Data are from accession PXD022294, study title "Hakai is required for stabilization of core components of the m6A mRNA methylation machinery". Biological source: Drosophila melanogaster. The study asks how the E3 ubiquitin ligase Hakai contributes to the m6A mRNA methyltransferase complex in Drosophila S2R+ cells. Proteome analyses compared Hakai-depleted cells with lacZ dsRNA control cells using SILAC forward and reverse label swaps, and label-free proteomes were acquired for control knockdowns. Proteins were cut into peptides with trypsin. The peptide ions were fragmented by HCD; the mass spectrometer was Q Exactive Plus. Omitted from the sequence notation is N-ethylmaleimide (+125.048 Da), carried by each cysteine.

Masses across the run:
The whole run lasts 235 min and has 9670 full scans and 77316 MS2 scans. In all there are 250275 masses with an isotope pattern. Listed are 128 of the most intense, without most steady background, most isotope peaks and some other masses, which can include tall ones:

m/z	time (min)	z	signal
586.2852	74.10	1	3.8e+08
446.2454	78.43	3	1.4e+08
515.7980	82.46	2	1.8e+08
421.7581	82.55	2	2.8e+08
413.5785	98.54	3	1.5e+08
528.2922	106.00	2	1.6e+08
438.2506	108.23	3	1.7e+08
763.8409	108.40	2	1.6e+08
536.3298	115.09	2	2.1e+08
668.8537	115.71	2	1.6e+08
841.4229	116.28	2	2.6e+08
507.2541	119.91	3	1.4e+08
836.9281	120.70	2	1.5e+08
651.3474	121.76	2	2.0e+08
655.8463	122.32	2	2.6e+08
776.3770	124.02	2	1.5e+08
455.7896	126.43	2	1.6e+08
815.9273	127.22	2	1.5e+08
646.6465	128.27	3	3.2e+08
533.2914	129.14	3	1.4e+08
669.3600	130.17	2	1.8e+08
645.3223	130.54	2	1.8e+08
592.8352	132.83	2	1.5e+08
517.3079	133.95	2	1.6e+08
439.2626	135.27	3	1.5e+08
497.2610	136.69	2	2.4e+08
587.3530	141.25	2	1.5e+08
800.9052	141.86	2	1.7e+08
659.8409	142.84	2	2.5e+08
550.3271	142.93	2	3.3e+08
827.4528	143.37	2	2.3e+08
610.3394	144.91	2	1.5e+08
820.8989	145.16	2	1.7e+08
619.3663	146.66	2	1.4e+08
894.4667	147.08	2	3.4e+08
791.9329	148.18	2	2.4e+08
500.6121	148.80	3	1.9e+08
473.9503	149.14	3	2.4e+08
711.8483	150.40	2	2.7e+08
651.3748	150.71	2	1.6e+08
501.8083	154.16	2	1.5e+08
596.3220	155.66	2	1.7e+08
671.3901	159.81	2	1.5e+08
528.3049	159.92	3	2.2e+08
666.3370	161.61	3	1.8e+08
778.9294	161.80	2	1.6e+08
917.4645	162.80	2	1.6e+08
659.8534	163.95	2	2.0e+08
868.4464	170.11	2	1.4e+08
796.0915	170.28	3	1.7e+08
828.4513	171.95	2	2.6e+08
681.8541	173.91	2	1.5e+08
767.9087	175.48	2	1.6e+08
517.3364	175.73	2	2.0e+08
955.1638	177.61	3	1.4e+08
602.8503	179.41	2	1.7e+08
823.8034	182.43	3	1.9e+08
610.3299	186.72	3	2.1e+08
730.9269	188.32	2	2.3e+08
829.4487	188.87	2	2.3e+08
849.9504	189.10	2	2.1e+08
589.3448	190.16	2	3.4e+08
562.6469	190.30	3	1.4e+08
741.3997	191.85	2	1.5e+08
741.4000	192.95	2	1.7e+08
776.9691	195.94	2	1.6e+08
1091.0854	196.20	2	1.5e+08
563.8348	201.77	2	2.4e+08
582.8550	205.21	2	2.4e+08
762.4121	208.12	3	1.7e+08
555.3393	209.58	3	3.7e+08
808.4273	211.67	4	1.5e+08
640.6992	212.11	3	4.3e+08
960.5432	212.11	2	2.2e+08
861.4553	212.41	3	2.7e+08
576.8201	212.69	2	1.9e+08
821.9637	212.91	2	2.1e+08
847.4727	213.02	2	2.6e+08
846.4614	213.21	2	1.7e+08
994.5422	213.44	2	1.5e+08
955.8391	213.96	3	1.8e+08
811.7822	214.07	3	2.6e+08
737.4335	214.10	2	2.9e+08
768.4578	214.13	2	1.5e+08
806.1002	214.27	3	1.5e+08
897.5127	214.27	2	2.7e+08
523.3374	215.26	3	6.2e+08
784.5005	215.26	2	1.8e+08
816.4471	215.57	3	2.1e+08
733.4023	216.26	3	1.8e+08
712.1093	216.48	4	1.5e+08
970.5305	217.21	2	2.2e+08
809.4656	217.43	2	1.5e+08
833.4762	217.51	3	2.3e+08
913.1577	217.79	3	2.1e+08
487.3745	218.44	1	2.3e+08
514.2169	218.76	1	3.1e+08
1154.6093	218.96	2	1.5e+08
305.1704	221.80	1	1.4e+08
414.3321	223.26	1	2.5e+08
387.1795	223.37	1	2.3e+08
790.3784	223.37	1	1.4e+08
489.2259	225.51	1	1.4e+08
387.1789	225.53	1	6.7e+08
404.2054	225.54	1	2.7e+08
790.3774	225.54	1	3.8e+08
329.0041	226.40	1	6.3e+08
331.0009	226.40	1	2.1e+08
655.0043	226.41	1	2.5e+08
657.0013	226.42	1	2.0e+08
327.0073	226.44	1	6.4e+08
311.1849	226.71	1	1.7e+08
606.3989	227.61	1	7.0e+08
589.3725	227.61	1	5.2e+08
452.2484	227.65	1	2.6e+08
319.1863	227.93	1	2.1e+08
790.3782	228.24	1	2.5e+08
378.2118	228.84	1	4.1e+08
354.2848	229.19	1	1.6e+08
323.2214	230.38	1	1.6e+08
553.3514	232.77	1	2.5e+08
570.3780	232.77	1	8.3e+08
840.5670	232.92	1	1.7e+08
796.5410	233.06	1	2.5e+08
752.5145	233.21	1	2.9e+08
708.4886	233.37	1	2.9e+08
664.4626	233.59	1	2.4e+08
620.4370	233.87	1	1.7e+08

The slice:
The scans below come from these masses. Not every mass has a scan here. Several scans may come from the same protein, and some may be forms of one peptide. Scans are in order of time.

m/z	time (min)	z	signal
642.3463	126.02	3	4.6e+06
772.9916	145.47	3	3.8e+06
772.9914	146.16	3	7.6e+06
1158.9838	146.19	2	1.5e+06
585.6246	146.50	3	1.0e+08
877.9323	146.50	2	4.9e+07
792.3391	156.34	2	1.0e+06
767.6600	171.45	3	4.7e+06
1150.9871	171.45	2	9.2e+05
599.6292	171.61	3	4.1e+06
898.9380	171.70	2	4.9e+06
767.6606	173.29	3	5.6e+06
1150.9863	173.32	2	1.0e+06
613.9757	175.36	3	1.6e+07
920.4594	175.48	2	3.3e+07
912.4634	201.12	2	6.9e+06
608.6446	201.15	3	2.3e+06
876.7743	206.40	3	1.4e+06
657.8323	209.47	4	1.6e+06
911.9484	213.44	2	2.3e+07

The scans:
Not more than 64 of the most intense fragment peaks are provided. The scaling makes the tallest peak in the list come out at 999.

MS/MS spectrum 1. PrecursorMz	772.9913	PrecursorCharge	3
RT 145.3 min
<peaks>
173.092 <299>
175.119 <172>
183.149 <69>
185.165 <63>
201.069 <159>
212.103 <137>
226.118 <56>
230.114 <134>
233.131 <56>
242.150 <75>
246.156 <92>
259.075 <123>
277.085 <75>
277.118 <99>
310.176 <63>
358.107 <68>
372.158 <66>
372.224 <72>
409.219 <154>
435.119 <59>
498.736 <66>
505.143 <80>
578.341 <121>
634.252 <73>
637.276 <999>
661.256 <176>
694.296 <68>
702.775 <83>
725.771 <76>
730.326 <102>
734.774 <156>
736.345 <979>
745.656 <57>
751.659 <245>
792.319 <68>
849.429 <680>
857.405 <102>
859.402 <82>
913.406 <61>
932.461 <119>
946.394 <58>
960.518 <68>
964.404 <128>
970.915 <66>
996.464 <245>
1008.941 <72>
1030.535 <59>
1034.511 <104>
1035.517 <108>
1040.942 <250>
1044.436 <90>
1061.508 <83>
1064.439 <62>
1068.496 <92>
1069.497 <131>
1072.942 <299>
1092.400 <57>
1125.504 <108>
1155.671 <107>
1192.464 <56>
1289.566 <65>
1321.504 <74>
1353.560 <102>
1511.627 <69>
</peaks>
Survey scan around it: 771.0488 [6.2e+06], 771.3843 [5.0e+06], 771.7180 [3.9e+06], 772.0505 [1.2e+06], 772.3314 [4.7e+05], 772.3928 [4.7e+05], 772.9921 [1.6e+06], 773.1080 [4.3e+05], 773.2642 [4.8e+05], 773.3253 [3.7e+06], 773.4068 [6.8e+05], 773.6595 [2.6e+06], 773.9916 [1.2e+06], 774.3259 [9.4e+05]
Sequences that fit:
#1 TAGM[Oxidation]DDKASACEM[Oxidation]LVCYAR (0.99)
Source protein: FI07923p (Karybeta3, Q9VN44)
Matched peaks:
ion	m/z
y1	175.12
y2	246.16
y3	409.22
y4	637.28
y5	736.35
y6	849.43
y7	996.46
y7^2	498.74
y8	1125.50
y9	1353.56
y11	1511.63
y14^2	913.41
y15^2	970.92
y16^2	1044.44
y17^2	1072.94
b2	173.09
b3	230.11
b10	964.40
b11	1192.46
b12	1321.50
b12^2	661.26
b13^2	734.77
y7-CH4SO	932.46
y8-CH4SO	1061.51
y9-CH4SO	1289.57
y17-CH4SO^2	1040.94
b3-H2O	212.10
b10-H2O	946.39
b13-H2O^2	725.77
precursor-CH4SO^3	751.66
internal EM[Oxidation]-H2O	259.08
internal EM[Oxidation]	277.09
internal CE	358.11
internal GM[Oxidation]DD	435.12
internal CEM[Oxidation]	505.14

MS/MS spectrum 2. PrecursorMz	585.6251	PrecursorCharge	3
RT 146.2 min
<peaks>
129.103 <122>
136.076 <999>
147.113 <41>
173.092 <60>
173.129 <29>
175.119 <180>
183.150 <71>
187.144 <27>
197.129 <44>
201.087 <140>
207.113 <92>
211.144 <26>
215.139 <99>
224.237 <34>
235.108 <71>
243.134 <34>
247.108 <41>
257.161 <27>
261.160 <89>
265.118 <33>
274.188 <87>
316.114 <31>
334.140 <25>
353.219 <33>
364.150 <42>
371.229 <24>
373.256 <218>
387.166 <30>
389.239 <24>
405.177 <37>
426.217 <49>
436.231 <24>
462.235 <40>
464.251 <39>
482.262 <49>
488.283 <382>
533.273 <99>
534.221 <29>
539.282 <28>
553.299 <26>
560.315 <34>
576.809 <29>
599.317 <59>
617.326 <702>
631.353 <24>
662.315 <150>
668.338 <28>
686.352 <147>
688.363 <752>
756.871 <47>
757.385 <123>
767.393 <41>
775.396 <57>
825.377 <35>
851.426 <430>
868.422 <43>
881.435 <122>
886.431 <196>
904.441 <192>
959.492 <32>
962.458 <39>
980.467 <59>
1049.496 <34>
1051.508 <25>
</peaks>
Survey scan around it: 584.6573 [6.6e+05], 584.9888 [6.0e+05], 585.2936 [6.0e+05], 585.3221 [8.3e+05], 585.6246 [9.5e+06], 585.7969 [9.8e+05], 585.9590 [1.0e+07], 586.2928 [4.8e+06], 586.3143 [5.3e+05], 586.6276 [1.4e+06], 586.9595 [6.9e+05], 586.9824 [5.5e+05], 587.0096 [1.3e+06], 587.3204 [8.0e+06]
Sequences that fit:
#1 ELKEGFAEYAEDVVR (0.99)
Source protein: FI07923p (Karybeta3, Q9VN44)
Matched peaks:
ion	m/z
y1	175.12
y2	274.19
y3	373.26
y4	488.28
y5	617.33
y6	688.36
y7	851.43
y7^2	426.22
y8	980.47
y9	1051.51
y13^2	756.87
b2	243.13
b3	371.23
b7	775.40
b8	904.44
y2-NH3	257.16
y5-H2O	599.32
y8-H2O	962.46
b3-H2O	353.22
b4-H2O	482.26
b5-H2O	539.28
b6-H2O	686.35
b7-H2O	757.39
b8-H2O	886.43
b9-H2O	1049.50
a2	215.14
internal AE-CO	173.09
internal AE	201.09
internal YA-CO	207.11
internal YA	235.11
internal AED	316.11
internal EGF	334.14
internal AEY	364.15
internal EGFA	405.18
internal KEGF	462.24
imm(Y)	136.08

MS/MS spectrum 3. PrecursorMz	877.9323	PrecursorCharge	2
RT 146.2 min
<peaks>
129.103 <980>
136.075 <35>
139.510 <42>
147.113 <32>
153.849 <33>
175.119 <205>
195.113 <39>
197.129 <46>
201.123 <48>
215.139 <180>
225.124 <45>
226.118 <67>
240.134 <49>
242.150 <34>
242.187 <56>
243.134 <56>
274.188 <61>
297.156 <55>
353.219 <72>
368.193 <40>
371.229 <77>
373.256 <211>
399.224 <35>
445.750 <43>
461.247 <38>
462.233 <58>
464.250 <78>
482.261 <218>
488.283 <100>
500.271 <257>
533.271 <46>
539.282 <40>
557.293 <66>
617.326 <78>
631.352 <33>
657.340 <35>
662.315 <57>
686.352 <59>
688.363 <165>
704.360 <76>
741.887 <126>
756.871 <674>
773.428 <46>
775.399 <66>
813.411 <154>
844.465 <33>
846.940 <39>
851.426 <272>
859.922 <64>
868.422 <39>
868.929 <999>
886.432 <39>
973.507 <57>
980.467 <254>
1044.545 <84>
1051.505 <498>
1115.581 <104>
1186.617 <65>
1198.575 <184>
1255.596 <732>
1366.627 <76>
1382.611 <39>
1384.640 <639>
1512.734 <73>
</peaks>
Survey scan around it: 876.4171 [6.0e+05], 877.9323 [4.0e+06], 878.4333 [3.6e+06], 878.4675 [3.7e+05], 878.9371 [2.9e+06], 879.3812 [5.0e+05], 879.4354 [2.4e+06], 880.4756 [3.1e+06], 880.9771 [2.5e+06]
The same neutral mass as scan 2, in a different charge state and at about the same time. The peaks in common include scan 2's y3, y4, y5, y6, y7, y8, y9 and y13^2.
Sequences that fit:
#1 ELKEGFAEYAEDVVR (0.99)
Source protein: FI07923p (Karybeta3, Q9VN44)
Matched peaks:
ion	m/z
y1	175.12
y2	274.19
y3	373.26
y4	488.28
y5	617.33
y6	688.36
y7	851.43
y8	980.47
y9	1051.51
y10	1198.58
y11	1255.60
y12	1384.64
y13	1512.73
y13^2	756.87
y14^2	813.41
b2	243.13
b3	371.23
b4	500.27
b5	557.29
b6	704.36
b7	775.40
b12	1382.61
y12-H2O	1366.63
b2-H2O	225.12
b3-H2O	353.22
b4-H2O	482.26
b5-H2O	539.28
b6-H2O	686.35
b8-H2O	886.43
a2	215.14
precursor-H2O^2	868.93
internal LK	242.19
internal KEGF	462.23
imm(Y)	136.08

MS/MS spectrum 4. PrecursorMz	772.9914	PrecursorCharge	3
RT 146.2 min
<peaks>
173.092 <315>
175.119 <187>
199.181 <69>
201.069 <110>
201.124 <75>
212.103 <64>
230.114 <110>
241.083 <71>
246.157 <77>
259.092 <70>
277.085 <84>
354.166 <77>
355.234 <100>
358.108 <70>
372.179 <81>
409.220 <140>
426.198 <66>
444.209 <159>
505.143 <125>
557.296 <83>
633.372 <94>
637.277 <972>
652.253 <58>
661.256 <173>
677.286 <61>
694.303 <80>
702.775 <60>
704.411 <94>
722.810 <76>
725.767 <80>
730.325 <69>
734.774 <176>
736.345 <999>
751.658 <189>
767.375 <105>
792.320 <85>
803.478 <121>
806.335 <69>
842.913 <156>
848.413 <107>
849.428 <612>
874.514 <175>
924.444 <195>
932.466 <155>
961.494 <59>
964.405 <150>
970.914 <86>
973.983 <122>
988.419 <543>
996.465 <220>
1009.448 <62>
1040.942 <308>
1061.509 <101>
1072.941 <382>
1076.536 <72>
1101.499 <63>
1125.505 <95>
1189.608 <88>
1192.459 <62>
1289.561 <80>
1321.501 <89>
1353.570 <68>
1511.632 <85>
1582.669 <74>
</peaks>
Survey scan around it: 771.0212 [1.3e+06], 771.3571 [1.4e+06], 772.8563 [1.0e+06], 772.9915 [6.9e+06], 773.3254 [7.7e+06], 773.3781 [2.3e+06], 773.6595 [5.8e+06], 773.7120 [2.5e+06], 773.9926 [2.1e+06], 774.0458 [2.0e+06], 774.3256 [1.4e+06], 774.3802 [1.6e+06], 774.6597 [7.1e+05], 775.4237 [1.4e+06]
Same precursor as scan 1. Shared peaks include scan 1's y5, y6, y7, y8, y9, y11, y15^2 and y17^2.
Sequences that fit:
#1 TAGM[Oxidation]DDKASACEM[Oxidation]LVCYAR (0.99)
Source protein: FI07923p (Karybeta3, Q9VN44)
Matched peaks:
ion	m/z
y1	175.12
y2	246.16
y3	409.22
y4	637.28
y5	736.35
y6	849.43
y7	996.47
y8	1125.51
y9	1353.57
y9^2	677.29
y11	1511.63
y12	1582.67
y15^2	970.91
y17^2	1072.94
b2	173.09
b3	230.11
b8	806.34
b10	964.41
b11	1192.46
b12	1321.50
b12^2	661.26
b13^2	734.77
y7-CH4SO	932.47
y8-CH4SO	1061.51
y9-CH4SO	1289.56
y17-CH4SO^2	1040.94
b3-H2O	212.10
b12-H2O^2	652.25
b13-H2O^2	725.77
precursor-CH4SO^3	751.66
internal EM[Oxidation]	277.09
internal CE	358.11
internal CEM[Oxidation]	505.14
Probable co-eluting peptide: LLQLDLSDGQNSIK (2+), giving b3 355.23, y8 848.41, y9 961.49, y11 1189.61

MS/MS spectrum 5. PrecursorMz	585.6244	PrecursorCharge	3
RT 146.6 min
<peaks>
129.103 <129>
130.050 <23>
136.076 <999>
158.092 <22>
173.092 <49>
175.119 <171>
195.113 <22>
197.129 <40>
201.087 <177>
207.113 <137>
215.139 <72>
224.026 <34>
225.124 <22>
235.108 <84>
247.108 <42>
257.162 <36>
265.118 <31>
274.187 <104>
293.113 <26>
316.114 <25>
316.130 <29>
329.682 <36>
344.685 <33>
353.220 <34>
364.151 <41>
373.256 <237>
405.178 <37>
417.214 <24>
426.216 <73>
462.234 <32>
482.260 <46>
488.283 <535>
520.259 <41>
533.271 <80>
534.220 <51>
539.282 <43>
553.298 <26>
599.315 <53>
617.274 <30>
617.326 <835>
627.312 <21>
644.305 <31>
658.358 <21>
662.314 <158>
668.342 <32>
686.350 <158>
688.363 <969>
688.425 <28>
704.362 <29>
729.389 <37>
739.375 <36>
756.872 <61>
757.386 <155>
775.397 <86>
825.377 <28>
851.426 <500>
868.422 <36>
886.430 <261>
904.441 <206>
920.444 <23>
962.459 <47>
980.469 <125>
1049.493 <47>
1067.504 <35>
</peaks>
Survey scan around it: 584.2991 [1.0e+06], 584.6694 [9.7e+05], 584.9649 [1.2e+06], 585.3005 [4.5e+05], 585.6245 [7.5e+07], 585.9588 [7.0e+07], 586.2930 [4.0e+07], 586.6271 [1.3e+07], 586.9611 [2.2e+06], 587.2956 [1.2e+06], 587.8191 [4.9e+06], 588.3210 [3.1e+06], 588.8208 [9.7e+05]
Same neutral mass as scan 3, at another charge and at about the same time. Shared peaks include that scan's y2, y3, y4, y5, y6, y7, y8 and y13^2.
Sequences that fit:
#1 ELKEGFAEYAEDVVR (0.99)
Source protein: FI07923p (Karybeta3, Q9VN44)
Matched peaks:
ion	m/z
y1	175.12
y2	274.19
y3	373.26
y4	488.28
y5	617.33
y6	688.36
y6^2	344.69
y7	851.43
y7^2	426.22
y8	980.47
y13^2	756.87
b6	704.36
b7	775.40
b8	904.44
b9	1067.50
y1-NH3	158.09
y2-NH3	257.16
y5-H2O	599.32
y7-H2O^2	417.21
y8-H2O	962.46
b2-H2O	225.12
b3-H2O	353.22
b4-H2O	482.26
b5-H2O	539.28
b6-H2O	686.35
b7-H2O	757.39
b8-H2O	886.43
b9-H2O	1049.49
a2	215.14
internal AE-CO	173.09
internal AE	201.09
internal YA-CO	207.11
internal YA	235.11
internal EY-CO	265.12
internal EY	293.11
internal AED	316.11
internal AEY	364.15
internal EGFA	405.18
internal KEGF	462.23
imm(Y)	136.08

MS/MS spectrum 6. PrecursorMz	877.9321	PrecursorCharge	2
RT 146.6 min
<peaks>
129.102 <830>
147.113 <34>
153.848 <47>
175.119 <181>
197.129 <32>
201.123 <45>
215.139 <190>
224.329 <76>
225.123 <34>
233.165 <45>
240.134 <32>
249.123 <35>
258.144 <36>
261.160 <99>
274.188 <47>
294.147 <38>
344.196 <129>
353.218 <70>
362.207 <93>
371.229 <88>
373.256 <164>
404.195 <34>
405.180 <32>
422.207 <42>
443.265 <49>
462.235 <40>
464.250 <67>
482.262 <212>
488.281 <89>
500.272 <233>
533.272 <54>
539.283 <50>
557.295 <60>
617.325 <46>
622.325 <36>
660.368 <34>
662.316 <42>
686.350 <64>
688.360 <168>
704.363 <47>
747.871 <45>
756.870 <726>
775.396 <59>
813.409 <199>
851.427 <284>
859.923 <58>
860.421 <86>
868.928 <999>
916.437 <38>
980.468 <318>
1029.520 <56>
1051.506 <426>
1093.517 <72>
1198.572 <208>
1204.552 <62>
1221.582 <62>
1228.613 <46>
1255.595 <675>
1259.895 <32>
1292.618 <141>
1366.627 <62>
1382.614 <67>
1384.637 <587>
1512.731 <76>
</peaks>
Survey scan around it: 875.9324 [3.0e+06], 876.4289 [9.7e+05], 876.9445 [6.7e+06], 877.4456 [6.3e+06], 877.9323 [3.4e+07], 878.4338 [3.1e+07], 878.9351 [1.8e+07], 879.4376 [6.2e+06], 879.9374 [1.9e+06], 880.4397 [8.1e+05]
The same precursor as scan 3 and at about the same time. Recurring here: that scan's y8, y9, y10, y11, y12, y13, y13^2 and y14^2.
Sequences that fit:
#1 ELKEGFAEYAEDVVR (0.99)
Source protein: FI07923p (Karybeta3, Q9VN44)
Matched peaks:
ion	m/z
y1	175.12
y2	274.19
y3	373.26
y4	488.28
y5	617.33
y6	688.36
y7	851.43
y8	980.47
y9	1051.51
y10	1198.57
y11	1255.60
y12	1384.64
y13	1512.73
y13^2	756.87
y14^2	813.41
b3	371.23
b4	500.27
b5	557.30
b6	704.36
b7	775.40
b12	1382.61
y12-H2O	1366.63
y13-H2O^2	747.87
b2-H2O	225.12
b3-H2O	353.22
b4-H2O	482.26
b5-H2O	539.28
b6-H2O	686.35
a2	215.14
precursor-H2O^2	868.93
internal KE-H2O	240.13
internal KE	258.14
internal EGFA	405.18
internal KEGF	462.24

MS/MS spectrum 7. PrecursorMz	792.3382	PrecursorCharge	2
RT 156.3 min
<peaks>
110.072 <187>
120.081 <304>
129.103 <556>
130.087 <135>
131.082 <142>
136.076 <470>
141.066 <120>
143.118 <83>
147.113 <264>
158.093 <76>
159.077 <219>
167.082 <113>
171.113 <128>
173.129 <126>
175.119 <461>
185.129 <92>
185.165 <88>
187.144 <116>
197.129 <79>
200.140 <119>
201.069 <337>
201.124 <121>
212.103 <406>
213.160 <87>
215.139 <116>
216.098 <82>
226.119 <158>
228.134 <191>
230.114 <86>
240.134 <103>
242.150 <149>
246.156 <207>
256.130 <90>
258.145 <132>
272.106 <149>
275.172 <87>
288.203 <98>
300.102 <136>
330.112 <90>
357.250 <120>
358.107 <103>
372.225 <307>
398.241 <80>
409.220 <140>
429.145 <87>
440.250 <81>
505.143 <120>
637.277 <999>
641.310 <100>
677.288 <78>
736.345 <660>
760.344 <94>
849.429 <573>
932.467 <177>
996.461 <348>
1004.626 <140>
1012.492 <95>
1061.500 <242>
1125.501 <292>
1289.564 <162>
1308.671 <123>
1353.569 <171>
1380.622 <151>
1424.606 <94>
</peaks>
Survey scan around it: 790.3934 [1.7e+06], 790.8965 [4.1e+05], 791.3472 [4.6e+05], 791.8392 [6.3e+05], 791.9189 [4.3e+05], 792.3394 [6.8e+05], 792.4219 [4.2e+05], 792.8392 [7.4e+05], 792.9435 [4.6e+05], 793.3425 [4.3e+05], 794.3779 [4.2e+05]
Sequences that fit:
#1 ASACEM[Oxidation]LVCYAR via the M+1 peak (0.99)
Source protein: FI07923p (Karybeta3, Q9VN44)
Matched peaks:
ion	m/z
y1	175.12
y2	246.16
y3	409.22
y4	637.28
y5	736.35
y6	849.43
y7	996.46
y8	1125.50
y9	1353.57
y9^2	677.29
y10	1424.61
b2	159.08
b3	230.11
y1-NH3	158.09
y7-CH4SO	932.47
y9-CH4SO	1289.56
b2-H2O	141.07
b3-H2O	212.10
a2	131.08
internal LV-CO	185.17
internal LV	213.16
internal AC-CO	272.11
internal AC	300.10
internal CE-CO	330.11
internal CE	358.11
internal ACE	429.15
internal CEM[Oxidation]	505.14
imm(Y)	136.08

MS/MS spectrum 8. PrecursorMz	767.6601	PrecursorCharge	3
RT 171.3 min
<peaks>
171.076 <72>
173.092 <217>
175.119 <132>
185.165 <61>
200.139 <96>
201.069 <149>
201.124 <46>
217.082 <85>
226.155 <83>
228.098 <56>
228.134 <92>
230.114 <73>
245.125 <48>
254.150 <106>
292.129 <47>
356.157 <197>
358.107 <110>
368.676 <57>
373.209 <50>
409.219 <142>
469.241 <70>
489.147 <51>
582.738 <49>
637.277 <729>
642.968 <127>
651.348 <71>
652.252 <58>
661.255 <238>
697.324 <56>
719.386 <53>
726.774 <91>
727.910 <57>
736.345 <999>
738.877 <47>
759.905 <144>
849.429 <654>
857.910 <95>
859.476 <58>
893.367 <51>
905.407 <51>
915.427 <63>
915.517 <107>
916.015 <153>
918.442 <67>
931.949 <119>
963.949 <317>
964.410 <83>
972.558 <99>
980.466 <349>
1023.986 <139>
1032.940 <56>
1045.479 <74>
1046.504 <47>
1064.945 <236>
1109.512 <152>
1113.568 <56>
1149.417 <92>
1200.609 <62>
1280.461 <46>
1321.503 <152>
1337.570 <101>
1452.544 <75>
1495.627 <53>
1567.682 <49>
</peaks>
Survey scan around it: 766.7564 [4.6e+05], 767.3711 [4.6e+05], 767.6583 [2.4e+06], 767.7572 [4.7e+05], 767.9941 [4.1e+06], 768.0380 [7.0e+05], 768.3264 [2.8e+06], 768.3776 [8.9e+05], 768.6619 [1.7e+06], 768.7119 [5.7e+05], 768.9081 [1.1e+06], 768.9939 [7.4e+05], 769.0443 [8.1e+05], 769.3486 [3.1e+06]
Relative to scan 1, the neutral mass is about 15.99 Da lighter. The peaks in common include scan 1's b10, b12, b12^2, y1, y3, y4, y5 and y6. Moved by the same mass, divided by the ion's charge: that scan's b13^2 to 726.77, y7 to 980.47, y8 to 1109.51, y9 to 1337.57, y11 to 1495.63.
Sequences that fit:
#1 TAGM[Oxidation]DDKASACEMLVCYAR (0.99)
Source protein: FI07923p (Karybeta3, Q9VN44)
Matched peaks:
ion	m/z
y1	175.12
y3	409.22
y4	637.28
y5	736.35
y5^2	368.68
y6	849.43
y7	980.47
y8	1109.51
y9	1337.57
y11	1495.63
y14^2	905.41
y17^2	1064.95
b2	173.09
b3	230.11
b9	893.37
b10	964.41
b12	1321.50
b12^2	661.26
b13	1452.54
b13^2	726.77
y17-CH4SO^2	1032.94
b12-H2O^2	652.25
internal KA	200.14
internal CE	358.11
internal CEM	489.15

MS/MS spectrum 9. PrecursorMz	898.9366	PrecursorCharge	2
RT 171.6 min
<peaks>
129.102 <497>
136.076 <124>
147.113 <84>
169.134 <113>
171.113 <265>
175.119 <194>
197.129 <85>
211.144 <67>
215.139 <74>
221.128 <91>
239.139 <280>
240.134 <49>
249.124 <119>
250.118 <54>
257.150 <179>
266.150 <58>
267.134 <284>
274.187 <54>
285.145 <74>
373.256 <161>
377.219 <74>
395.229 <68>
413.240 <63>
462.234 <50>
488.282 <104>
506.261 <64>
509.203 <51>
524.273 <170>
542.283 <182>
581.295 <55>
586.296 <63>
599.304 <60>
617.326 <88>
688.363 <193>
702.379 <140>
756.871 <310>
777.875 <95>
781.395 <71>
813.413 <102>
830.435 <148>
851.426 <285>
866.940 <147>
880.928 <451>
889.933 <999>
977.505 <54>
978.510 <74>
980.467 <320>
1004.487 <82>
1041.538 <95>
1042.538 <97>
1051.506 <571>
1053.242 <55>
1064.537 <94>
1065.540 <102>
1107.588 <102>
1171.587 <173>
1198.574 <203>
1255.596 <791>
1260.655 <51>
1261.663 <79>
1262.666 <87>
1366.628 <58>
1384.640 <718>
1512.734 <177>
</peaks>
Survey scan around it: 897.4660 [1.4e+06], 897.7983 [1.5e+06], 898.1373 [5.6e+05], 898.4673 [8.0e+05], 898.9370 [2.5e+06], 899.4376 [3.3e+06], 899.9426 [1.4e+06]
Against scan 2, this peptide measures about 42.01 Da heavier. Shared peaks include that scan's y3, y4, y5, y6, y7, y8, y9 and y13^2. Moved by the same mass: that scan's b2 to 285.15, b3 to 413.24.
Sequences that fit:
#1 [Acetyl]-ELKEGFAEYAEDVVR (0.85)
Source protein: FI07923p (Karybeta3, Q9VN44)
Matched peaks:
ion	m/z
y1	175.12
y2	274.19
y3	373.26
y4	488.28
y5	617.33
y6	688.36
y7	851.43
y8	980.47
y9	1051.51
y10	1198.57
y11	1255.60
y12	1384.64
y13	1512.73
y13^2	756.87
y14^2	813.41
b2	285.15
b3	413.24
b4	542.28
b5	599.30
y12-H2O	1366.63
b2-H2O	267.13
b3-H2O	395.23
b4-H2O	524.27
b5-H2O	581.30
a2	257.15
precursor-H2O^2	889.93
internal KEGF	462.23
imm(Y)	136.08

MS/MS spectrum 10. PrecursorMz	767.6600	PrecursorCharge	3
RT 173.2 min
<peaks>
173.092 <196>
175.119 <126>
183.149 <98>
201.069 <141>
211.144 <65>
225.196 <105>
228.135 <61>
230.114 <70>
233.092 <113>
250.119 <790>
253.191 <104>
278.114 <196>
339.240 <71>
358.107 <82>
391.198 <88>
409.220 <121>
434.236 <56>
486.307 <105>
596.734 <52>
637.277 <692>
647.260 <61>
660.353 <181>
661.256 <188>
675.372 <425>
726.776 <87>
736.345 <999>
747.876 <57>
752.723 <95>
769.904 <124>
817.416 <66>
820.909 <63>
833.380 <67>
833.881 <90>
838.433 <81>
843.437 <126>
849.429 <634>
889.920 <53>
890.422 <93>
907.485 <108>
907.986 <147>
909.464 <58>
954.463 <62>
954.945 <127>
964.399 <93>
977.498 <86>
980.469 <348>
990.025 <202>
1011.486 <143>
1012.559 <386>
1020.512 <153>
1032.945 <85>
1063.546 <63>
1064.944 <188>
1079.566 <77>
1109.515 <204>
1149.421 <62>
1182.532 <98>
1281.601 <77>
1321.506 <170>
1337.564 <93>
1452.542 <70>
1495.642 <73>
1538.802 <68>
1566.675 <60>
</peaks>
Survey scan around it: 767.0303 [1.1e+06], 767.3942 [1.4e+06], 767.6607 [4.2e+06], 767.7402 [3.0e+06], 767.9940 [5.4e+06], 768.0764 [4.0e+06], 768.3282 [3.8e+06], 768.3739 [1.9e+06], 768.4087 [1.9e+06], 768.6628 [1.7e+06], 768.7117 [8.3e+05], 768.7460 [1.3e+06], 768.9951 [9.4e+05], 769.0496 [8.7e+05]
Same precursor as scan 8, but 2 min later. The peaks in common include that scan's y4, y5, y6, y7, y8, y9, y11 and y17^2.
Sequences that fit:
#1 TAGM[Oxidation]DDKASACEMLVCYAR (0.99)
Source protein: FI07923p (Karybeta3, Q9VN44)
Matched peaks:
ion	m/z
y1	175.12
y3	409.22
y4	637.28
y5	736.35
y6	849.43
y7	980.47
y8	1109.52
y9	1337.56
y11	1495.64
y12	1566.68
y17^2	1064.94
b2	173.09
b3	230.11
b10	964.40
b11^2	596.73
b12	1321.51
b12^2	661.26
b13	1452.54
b13^2	726.78
y17-CH4SO^2	1032.95
internal CE	358.11

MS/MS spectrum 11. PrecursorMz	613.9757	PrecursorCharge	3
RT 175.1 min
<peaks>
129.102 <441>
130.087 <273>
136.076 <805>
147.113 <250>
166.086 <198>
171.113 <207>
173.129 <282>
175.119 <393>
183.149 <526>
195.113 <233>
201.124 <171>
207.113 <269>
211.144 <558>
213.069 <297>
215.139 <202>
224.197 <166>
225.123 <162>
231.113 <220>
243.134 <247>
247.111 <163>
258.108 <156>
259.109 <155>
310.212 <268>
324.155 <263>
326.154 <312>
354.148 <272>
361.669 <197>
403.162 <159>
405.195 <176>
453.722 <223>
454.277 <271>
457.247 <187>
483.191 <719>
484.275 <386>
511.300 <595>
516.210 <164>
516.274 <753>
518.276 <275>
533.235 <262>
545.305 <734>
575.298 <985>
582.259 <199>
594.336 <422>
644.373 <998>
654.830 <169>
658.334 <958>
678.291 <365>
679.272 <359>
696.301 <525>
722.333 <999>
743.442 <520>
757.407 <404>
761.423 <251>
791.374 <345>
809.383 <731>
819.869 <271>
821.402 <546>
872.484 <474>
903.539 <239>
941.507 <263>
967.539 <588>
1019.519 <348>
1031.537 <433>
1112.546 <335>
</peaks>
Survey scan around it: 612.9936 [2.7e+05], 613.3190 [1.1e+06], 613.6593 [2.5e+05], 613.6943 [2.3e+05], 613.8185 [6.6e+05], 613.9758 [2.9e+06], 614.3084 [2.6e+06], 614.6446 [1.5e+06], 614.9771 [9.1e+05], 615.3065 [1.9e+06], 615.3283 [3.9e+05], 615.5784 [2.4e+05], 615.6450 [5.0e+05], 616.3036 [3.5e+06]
Sequences that fit:
#1 QFEQYLPLVM[Oxidation]GPVM[Oxidation]R (0.99)
Source protein: FI07923p (Karybeta3, Q9VN44)
Matched peaks:
ion	m/z
y1	175.12
y4	518.28
y5	575.30
y6	722.33
y6^2	361.67
y7	821.40
y9	1031.54
y9^2	516.27
b4	533.24
b5	696.30
b6	809.38
b8	1019.52
y4-CH4SO	454.28
y5-CH4SO	511.30
y6-CH4SO	658.33
y7-CH4SO	757.41
y9-CH4SO	967.54
y9-CH4SO^2	484.28
b2-NH3	259.11
b4-NH3	516.21
b5-H2O	678.29
b5-NH3	679.27
b6-H2O	791.37
internal PLV	310.21
internal PLVM[Oxidation]	457.25
imm(Y)	136.08

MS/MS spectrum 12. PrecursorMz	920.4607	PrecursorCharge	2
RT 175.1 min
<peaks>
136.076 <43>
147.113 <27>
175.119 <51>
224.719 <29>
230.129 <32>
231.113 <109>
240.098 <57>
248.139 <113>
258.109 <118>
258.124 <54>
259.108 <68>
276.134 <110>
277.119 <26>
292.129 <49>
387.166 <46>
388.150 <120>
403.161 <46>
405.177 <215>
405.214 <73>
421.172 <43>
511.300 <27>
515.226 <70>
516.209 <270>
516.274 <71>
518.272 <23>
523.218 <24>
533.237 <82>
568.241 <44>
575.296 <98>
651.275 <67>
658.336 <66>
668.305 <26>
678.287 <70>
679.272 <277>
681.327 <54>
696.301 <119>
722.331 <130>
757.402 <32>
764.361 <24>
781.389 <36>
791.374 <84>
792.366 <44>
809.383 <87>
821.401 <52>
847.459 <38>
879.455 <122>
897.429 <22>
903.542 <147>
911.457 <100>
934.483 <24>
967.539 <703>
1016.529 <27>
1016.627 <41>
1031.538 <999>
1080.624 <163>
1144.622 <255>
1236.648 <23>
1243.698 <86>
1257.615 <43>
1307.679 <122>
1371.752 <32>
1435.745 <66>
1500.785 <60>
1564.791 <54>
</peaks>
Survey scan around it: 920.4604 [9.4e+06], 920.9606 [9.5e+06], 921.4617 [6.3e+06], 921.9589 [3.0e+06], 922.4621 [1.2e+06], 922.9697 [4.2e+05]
Same neutral mass as scan 11, at another charge and at about the same time. Recurring here: that scan's b6, y1, y4, y5, y6, y7, y9 and y9^2.
Sequences that fit:
#1 QFEQYLPLVM[Oxidation]GPVM[Oxidation]R (0.99)
Source protein: FI07923p (Karybeta3, Q9VN44)
Matched peaks:
ion	m/z
y1	175.12
y4	518.27
y5	575.30
y6	722.33
y7	821.40
y8	934.48
y9	1031.54
y9^2	516.27
y10	1144.62
y11	1307.68
y12	1435.75
y13	1564.79
b2	276.13
b3	405.18
b4	533.24
b5	696.30
b6	809.38
y5-CH4SO	511.30
y6-CH4SO	658.34
y7-CH4SO	757.40
y9-CH4SO	967.54
y10-CH4SO	1080.62
y12-CH4SO	1371.75
y13-CH4SO	1500.79
b2-H2O	258.12
b2-NH3	259.11
b3-H2O	387.17
b3-NH3	388.15
b4-H2O	515.23
b4-NH3	516.21
b5-H2O	678.29
b5-NH3	679.27
b6-H2O	791.37
a2	248.14
a5	668.31
a6	781.39
precursor-H2O^2	911.46
internal EQ-H2O	240.10
internal EQ	258.11
internal FE	277.12
internal QY	292.13
internal EQY-H2O	403.16
internal QYL	405.21
internal EQY	421.17
internal FEQY	568.24
imm(Y)	136.08

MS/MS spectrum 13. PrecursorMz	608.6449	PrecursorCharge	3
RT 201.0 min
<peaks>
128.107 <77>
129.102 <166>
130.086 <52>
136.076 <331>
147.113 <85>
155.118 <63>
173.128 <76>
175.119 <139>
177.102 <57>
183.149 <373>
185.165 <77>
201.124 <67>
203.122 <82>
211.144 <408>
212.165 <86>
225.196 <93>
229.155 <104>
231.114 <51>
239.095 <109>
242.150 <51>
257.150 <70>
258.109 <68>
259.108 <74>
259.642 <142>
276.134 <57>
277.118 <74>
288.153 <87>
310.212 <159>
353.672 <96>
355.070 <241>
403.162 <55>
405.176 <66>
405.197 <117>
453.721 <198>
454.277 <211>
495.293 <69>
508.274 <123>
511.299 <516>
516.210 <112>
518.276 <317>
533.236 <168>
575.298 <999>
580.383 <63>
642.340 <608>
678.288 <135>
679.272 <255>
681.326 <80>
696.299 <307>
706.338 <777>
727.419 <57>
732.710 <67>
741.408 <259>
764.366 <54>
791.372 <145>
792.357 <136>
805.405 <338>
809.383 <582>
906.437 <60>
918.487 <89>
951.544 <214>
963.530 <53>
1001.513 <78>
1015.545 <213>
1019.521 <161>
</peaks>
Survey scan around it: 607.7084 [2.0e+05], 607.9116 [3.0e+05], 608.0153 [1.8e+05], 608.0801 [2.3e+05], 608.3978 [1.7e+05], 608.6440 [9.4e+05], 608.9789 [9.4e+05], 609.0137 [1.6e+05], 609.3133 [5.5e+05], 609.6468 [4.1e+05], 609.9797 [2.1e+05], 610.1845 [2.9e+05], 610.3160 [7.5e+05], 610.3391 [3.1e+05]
Against scan 11, this peptide measures about 15.99 Da lighter. Recurring here: scan 11's b4, b5, b6, b8, y1, y4 and y5. Shifted by that mass, divided by the ion's charge: that scan's y6 to 706.34, y6^2 to 353.67, y7 to 805.41, y9 to 1015.55, y9^2 to 508.27.
Sequences that fit:
#1 QFEQYLPLVMGPVM[Oxidation]R (0.99)
Source protein: FI07923p (Karybeta3, Q9VN44)
Matched peaks:
ion	m/z
y1	175.12
y4	518.28
y4^2	259.64
y5	575.30
y5^2	288.15
y6	706.34
y6^2	353.67
y7	805.41
y8	918.49
y9	1015.55
y9^2	508.27
b2	276.13
b3	405.18
b4	533.24
b5	696.30
b6	809.38
b7	906.44
b8	1019.52
y4-CH4SO	454.28
y5-CH4SO	511.30
y6-CH4SO	642.34
y7-CH4SO	741.41
y9-CH4SO	951.54
b2-NH3	259.11
b4-NH3	516.21
b5-H2O	678.29
b5-NH3	679.27
b6-H2O	791.37
b6-NH3	792.36
b8-H2O	1001.51
internal LP-CO	183.15
internal VM-CO	203.12
internal LP	211.14
internal VM	231.11
internal EQ	258.11
internal FE	277.12
internal PLV	310.21
imm(Y)	136.08

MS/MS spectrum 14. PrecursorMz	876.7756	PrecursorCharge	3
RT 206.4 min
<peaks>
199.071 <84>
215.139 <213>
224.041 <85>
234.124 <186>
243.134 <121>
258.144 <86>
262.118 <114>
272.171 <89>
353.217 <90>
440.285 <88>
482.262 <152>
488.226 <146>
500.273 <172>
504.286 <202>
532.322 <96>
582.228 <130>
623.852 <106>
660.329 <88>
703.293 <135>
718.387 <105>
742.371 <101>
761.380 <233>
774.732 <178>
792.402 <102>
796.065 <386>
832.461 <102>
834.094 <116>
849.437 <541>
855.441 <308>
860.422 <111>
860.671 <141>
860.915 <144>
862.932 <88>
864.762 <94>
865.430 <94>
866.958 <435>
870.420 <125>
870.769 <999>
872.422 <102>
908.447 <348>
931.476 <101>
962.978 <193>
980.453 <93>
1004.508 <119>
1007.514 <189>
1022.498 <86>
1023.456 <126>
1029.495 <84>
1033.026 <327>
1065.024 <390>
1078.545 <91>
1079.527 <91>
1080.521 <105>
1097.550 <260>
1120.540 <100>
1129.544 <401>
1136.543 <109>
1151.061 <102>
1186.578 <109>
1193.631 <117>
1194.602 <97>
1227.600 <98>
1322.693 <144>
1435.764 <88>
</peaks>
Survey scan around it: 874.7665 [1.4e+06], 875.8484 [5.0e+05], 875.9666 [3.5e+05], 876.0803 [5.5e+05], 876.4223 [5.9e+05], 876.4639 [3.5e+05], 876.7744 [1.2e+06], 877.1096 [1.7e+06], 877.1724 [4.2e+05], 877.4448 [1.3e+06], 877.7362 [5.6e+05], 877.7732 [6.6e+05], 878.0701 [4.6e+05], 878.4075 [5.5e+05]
Sequences that fit:
#1 ELKEGFAEYAEDVVRQM[Oxidation]LPM[Oxidation]LK (0.90)
Source protein: FI07923p (Karybeta3, Q9VN44)
Matched peaks:
ion	m/z
y4	504.29
y10^2	623.85
y14^2	862.93
y16^2	962.98
y18^2	1065.02
y19^2	1129.54
y20^3	796.07
b2	243.13
b4	500.27
y4-CH4SO	440.29
y18-CH4SO^2	1033.03
y19-CH4SO^2	1097.55
b3-H2O	353.22
b4-H2O	482.26
b10-H2O	1120.54
b15-NH3^2	860.42
a2	215.14
precursor-CH4SO^3	855.44
precursor-H2O^3	870.77

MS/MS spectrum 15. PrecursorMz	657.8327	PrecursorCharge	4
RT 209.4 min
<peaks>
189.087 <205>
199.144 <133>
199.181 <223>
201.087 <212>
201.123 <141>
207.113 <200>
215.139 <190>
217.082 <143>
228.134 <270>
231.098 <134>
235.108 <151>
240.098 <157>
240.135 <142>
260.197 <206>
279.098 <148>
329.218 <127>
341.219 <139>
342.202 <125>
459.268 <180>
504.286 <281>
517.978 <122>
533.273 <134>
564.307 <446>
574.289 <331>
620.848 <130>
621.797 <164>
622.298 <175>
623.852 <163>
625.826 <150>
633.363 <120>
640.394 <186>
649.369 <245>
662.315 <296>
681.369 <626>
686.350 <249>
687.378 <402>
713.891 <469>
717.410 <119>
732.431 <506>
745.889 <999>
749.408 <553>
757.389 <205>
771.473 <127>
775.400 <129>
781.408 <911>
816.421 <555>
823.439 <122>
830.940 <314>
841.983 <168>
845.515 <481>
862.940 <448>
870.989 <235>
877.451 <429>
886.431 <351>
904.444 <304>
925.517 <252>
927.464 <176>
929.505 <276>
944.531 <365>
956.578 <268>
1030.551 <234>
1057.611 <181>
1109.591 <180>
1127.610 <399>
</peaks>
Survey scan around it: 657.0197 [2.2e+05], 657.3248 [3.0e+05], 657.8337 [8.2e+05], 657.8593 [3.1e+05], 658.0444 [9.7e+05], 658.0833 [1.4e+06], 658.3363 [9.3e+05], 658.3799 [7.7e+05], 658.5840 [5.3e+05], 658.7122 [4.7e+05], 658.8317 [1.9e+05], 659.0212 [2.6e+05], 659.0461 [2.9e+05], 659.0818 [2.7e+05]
The same neutral mass as scan 14, at another charge, but 3 min later. The peaks in common include that scan's y4, y10^2 and y14^2.
Sequences that fit:
#1 ELKEGFAEYAEDVVRQM[Oxidation]LPM[Oxidation]LK (0.90)
Source protein: FI07923p (Karybeta3, Q9VN44)
Matched peaks:
ion	m/z
y2	260.20
y4	504.29
y10^2	623.85
y11^2	681.37
y12^2	745.89
y13^2	781.41
y14^2	862.94
y15^2	927.46
b7	775.40
b8	904.44
y11-CH4SO^2	649.37
y12-CH4SO^2	713.89
y13-CH4SO^2	749.41
y14-CH4SO^2	830.94
b6-H2O	686.35
b7-H2O	757.39
b8-H2O	886.43
a2	215.14
Probable co-eluting peptide: YKDLLVLPTLELDNGLR (3+), giving y4 459.27, b5 633.36, y6 687.38, b6 732.43, y7 816.42, b7 845.52, y8 929.51, y9 1030.55, y10 1127.61

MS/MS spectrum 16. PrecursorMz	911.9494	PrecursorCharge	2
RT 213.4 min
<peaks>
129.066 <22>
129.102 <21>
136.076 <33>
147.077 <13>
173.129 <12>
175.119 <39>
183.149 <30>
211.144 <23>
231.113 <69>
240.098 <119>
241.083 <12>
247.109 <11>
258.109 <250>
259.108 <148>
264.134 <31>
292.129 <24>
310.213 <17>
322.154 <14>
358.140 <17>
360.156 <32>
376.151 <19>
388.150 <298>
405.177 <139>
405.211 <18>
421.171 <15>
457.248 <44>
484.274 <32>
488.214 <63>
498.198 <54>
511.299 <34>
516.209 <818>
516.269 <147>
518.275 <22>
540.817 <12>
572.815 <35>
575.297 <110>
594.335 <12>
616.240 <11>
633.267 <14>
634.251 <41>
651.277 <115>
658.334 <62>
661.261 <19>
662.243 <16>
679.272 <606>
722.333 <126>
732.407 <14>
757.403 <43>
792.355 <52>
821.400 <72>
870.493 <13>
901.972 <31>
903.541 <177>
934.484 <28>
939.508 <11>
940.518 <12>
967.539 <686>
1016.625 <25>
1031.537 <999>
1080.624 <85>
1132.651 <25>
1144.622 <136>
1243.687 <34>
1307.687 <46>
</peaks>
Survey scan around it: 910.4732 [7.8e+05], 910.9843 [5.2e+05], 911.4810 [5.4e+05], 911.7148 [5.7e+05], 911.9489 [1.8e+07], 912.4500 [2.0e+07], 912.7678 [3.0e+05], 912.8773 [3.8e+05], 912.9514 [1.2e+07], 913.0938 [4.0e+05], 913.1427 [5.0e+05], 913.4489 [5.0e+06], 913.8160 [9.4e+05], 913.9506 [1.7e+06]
Relative to scan 13, this peptide measures about 1.03 Da lighter. Recurring here: scan 13's y1, y4 and y5.
Sequences that fit:
#1 [Gln->pyro-Glu]-QFEQYLPLVM[Oxidation]GPVM[Oxidation]R (0.99)
Source protein: FI07923p (Karybeta3, Q9VN44)
Matched peaks:
ion	m/z
y1	175.12
y2	322.15
y4	518.28
y5	575.30
y6	722.33
y7	821.40
y8	934.48
y9	1031.54
y9^2	516.27
y10	1144.62
y10^2	572.82
y11	1307.69
b2	259.11
b3	388.15
b4	516.21
b5	679.27
b6	792.36
y5-CH4SO	511.30
y6-CH4SO	658.33
y7-CH4SO	757.40
y8-CH4SO	870.49
y9-CH4SO	967.54
y9-CH4SO^2	484.27
y10-CH4SO	1080.62
y10-CH4SO^2	540.82
y11-CH4SO	1243.69
b4-H2O	498.20
b5-H2O	661.26
b5-NH3	662.24
a2	231.11
a3	360.16
a4	488.21
a5	651.28
internal LP-CO	183.15
internal LP	211.14
internal EQ-H2O	240.10
internal EQ	258.11
internal QY-CO	264.13
internal QY	292.13
internal PLV	310.21
internal FEQ	405.18
internal QYL	405.21
internal EQY	421.17
internal PLVM[Oxidation]	457.25
imm(Y)	136.08

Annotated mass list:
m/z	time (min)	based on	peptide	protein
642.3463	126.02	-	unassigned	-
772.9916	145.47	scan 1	TAGM[Oxidation]DDKASACEM[Oxidation]LVCYAR	Karybeta3
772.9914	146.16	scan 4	TAGM[Oxidation]DDKASACEM[Oxidation]LVCYAR	Karybeta3
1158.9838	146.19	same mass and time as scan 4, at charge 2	TAGM[Oxidation]DDKASACEM[Oxidation]LVCYAR	Karybeta3
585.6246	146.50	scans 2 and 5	ELKEGFAEYAEDVVR	Karybeta3
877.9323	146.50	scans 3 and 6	ELKEGFAEYAEDVVR	Karybeta3
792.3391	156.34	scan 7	ASACEM[Oxidation]LVCYAR via the M+1 peak	Karybeta3
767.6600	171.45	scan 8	TAGM[Oxidation]DDKASACEMLVCYAR	Karybeta3
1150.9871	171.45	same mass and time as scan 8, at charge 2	TAGM[Oxidation]DDKASACEMLVCYAR	Karybeta3
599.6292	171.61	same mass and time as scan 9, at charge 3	[Acetyl]-ELKEGFAEYAEDVVR	Karybeta3
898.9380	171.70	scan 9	[Acetyl]-ELKEGFAEYAEDVVR	Karybeta3
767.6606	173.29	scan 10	TAGM[Oxidation]DDKASACEMLVCYAR	Karybeta3
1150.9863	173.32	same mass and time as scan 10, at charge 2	TAGM[Oxidation]DDKASACEMLVCYAR	Karybeta3
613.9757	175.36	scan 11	QFEQYLPLVM[Oxidation]GPVM[Oxidation]R	Karybeta3
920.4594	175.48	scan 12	QFEQYLPLVM[Oxidation]GPVM[Oxidation]R	Karybeta3
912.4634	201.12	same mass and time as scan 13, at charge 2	QFEQYLPLVMGPVM[Oxidation]R	Karybeta3
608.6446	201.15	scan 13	QFEQYLPLVMGPVM[Oxidation]R	Karybeta3
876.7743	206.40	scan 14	ELKEGFAEYAEDVVRQM[Oxidation]LPM[Oxidation]LK	Karybeta3
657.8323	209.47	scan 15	ELKEGFAEYAEDVVRQM[Oxidation]LPM[Oxidation]LK	Karybeta3
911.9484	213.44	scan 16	[Gln->pyro-Glu]-QFEQYLPLVM[Oxidation]GPVM[Oxidation]R	Karybeta3

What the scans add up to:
- Scans 1, 2, 3, 4, 5, 6, 7, 8, 9, 10, 11, 12, 13, 14, 15 and 16: 5 peptides of FI07923p (Karybeta3, Q9VN44). These scans cover residues 619-633 and 673-713 of its 1105 residues.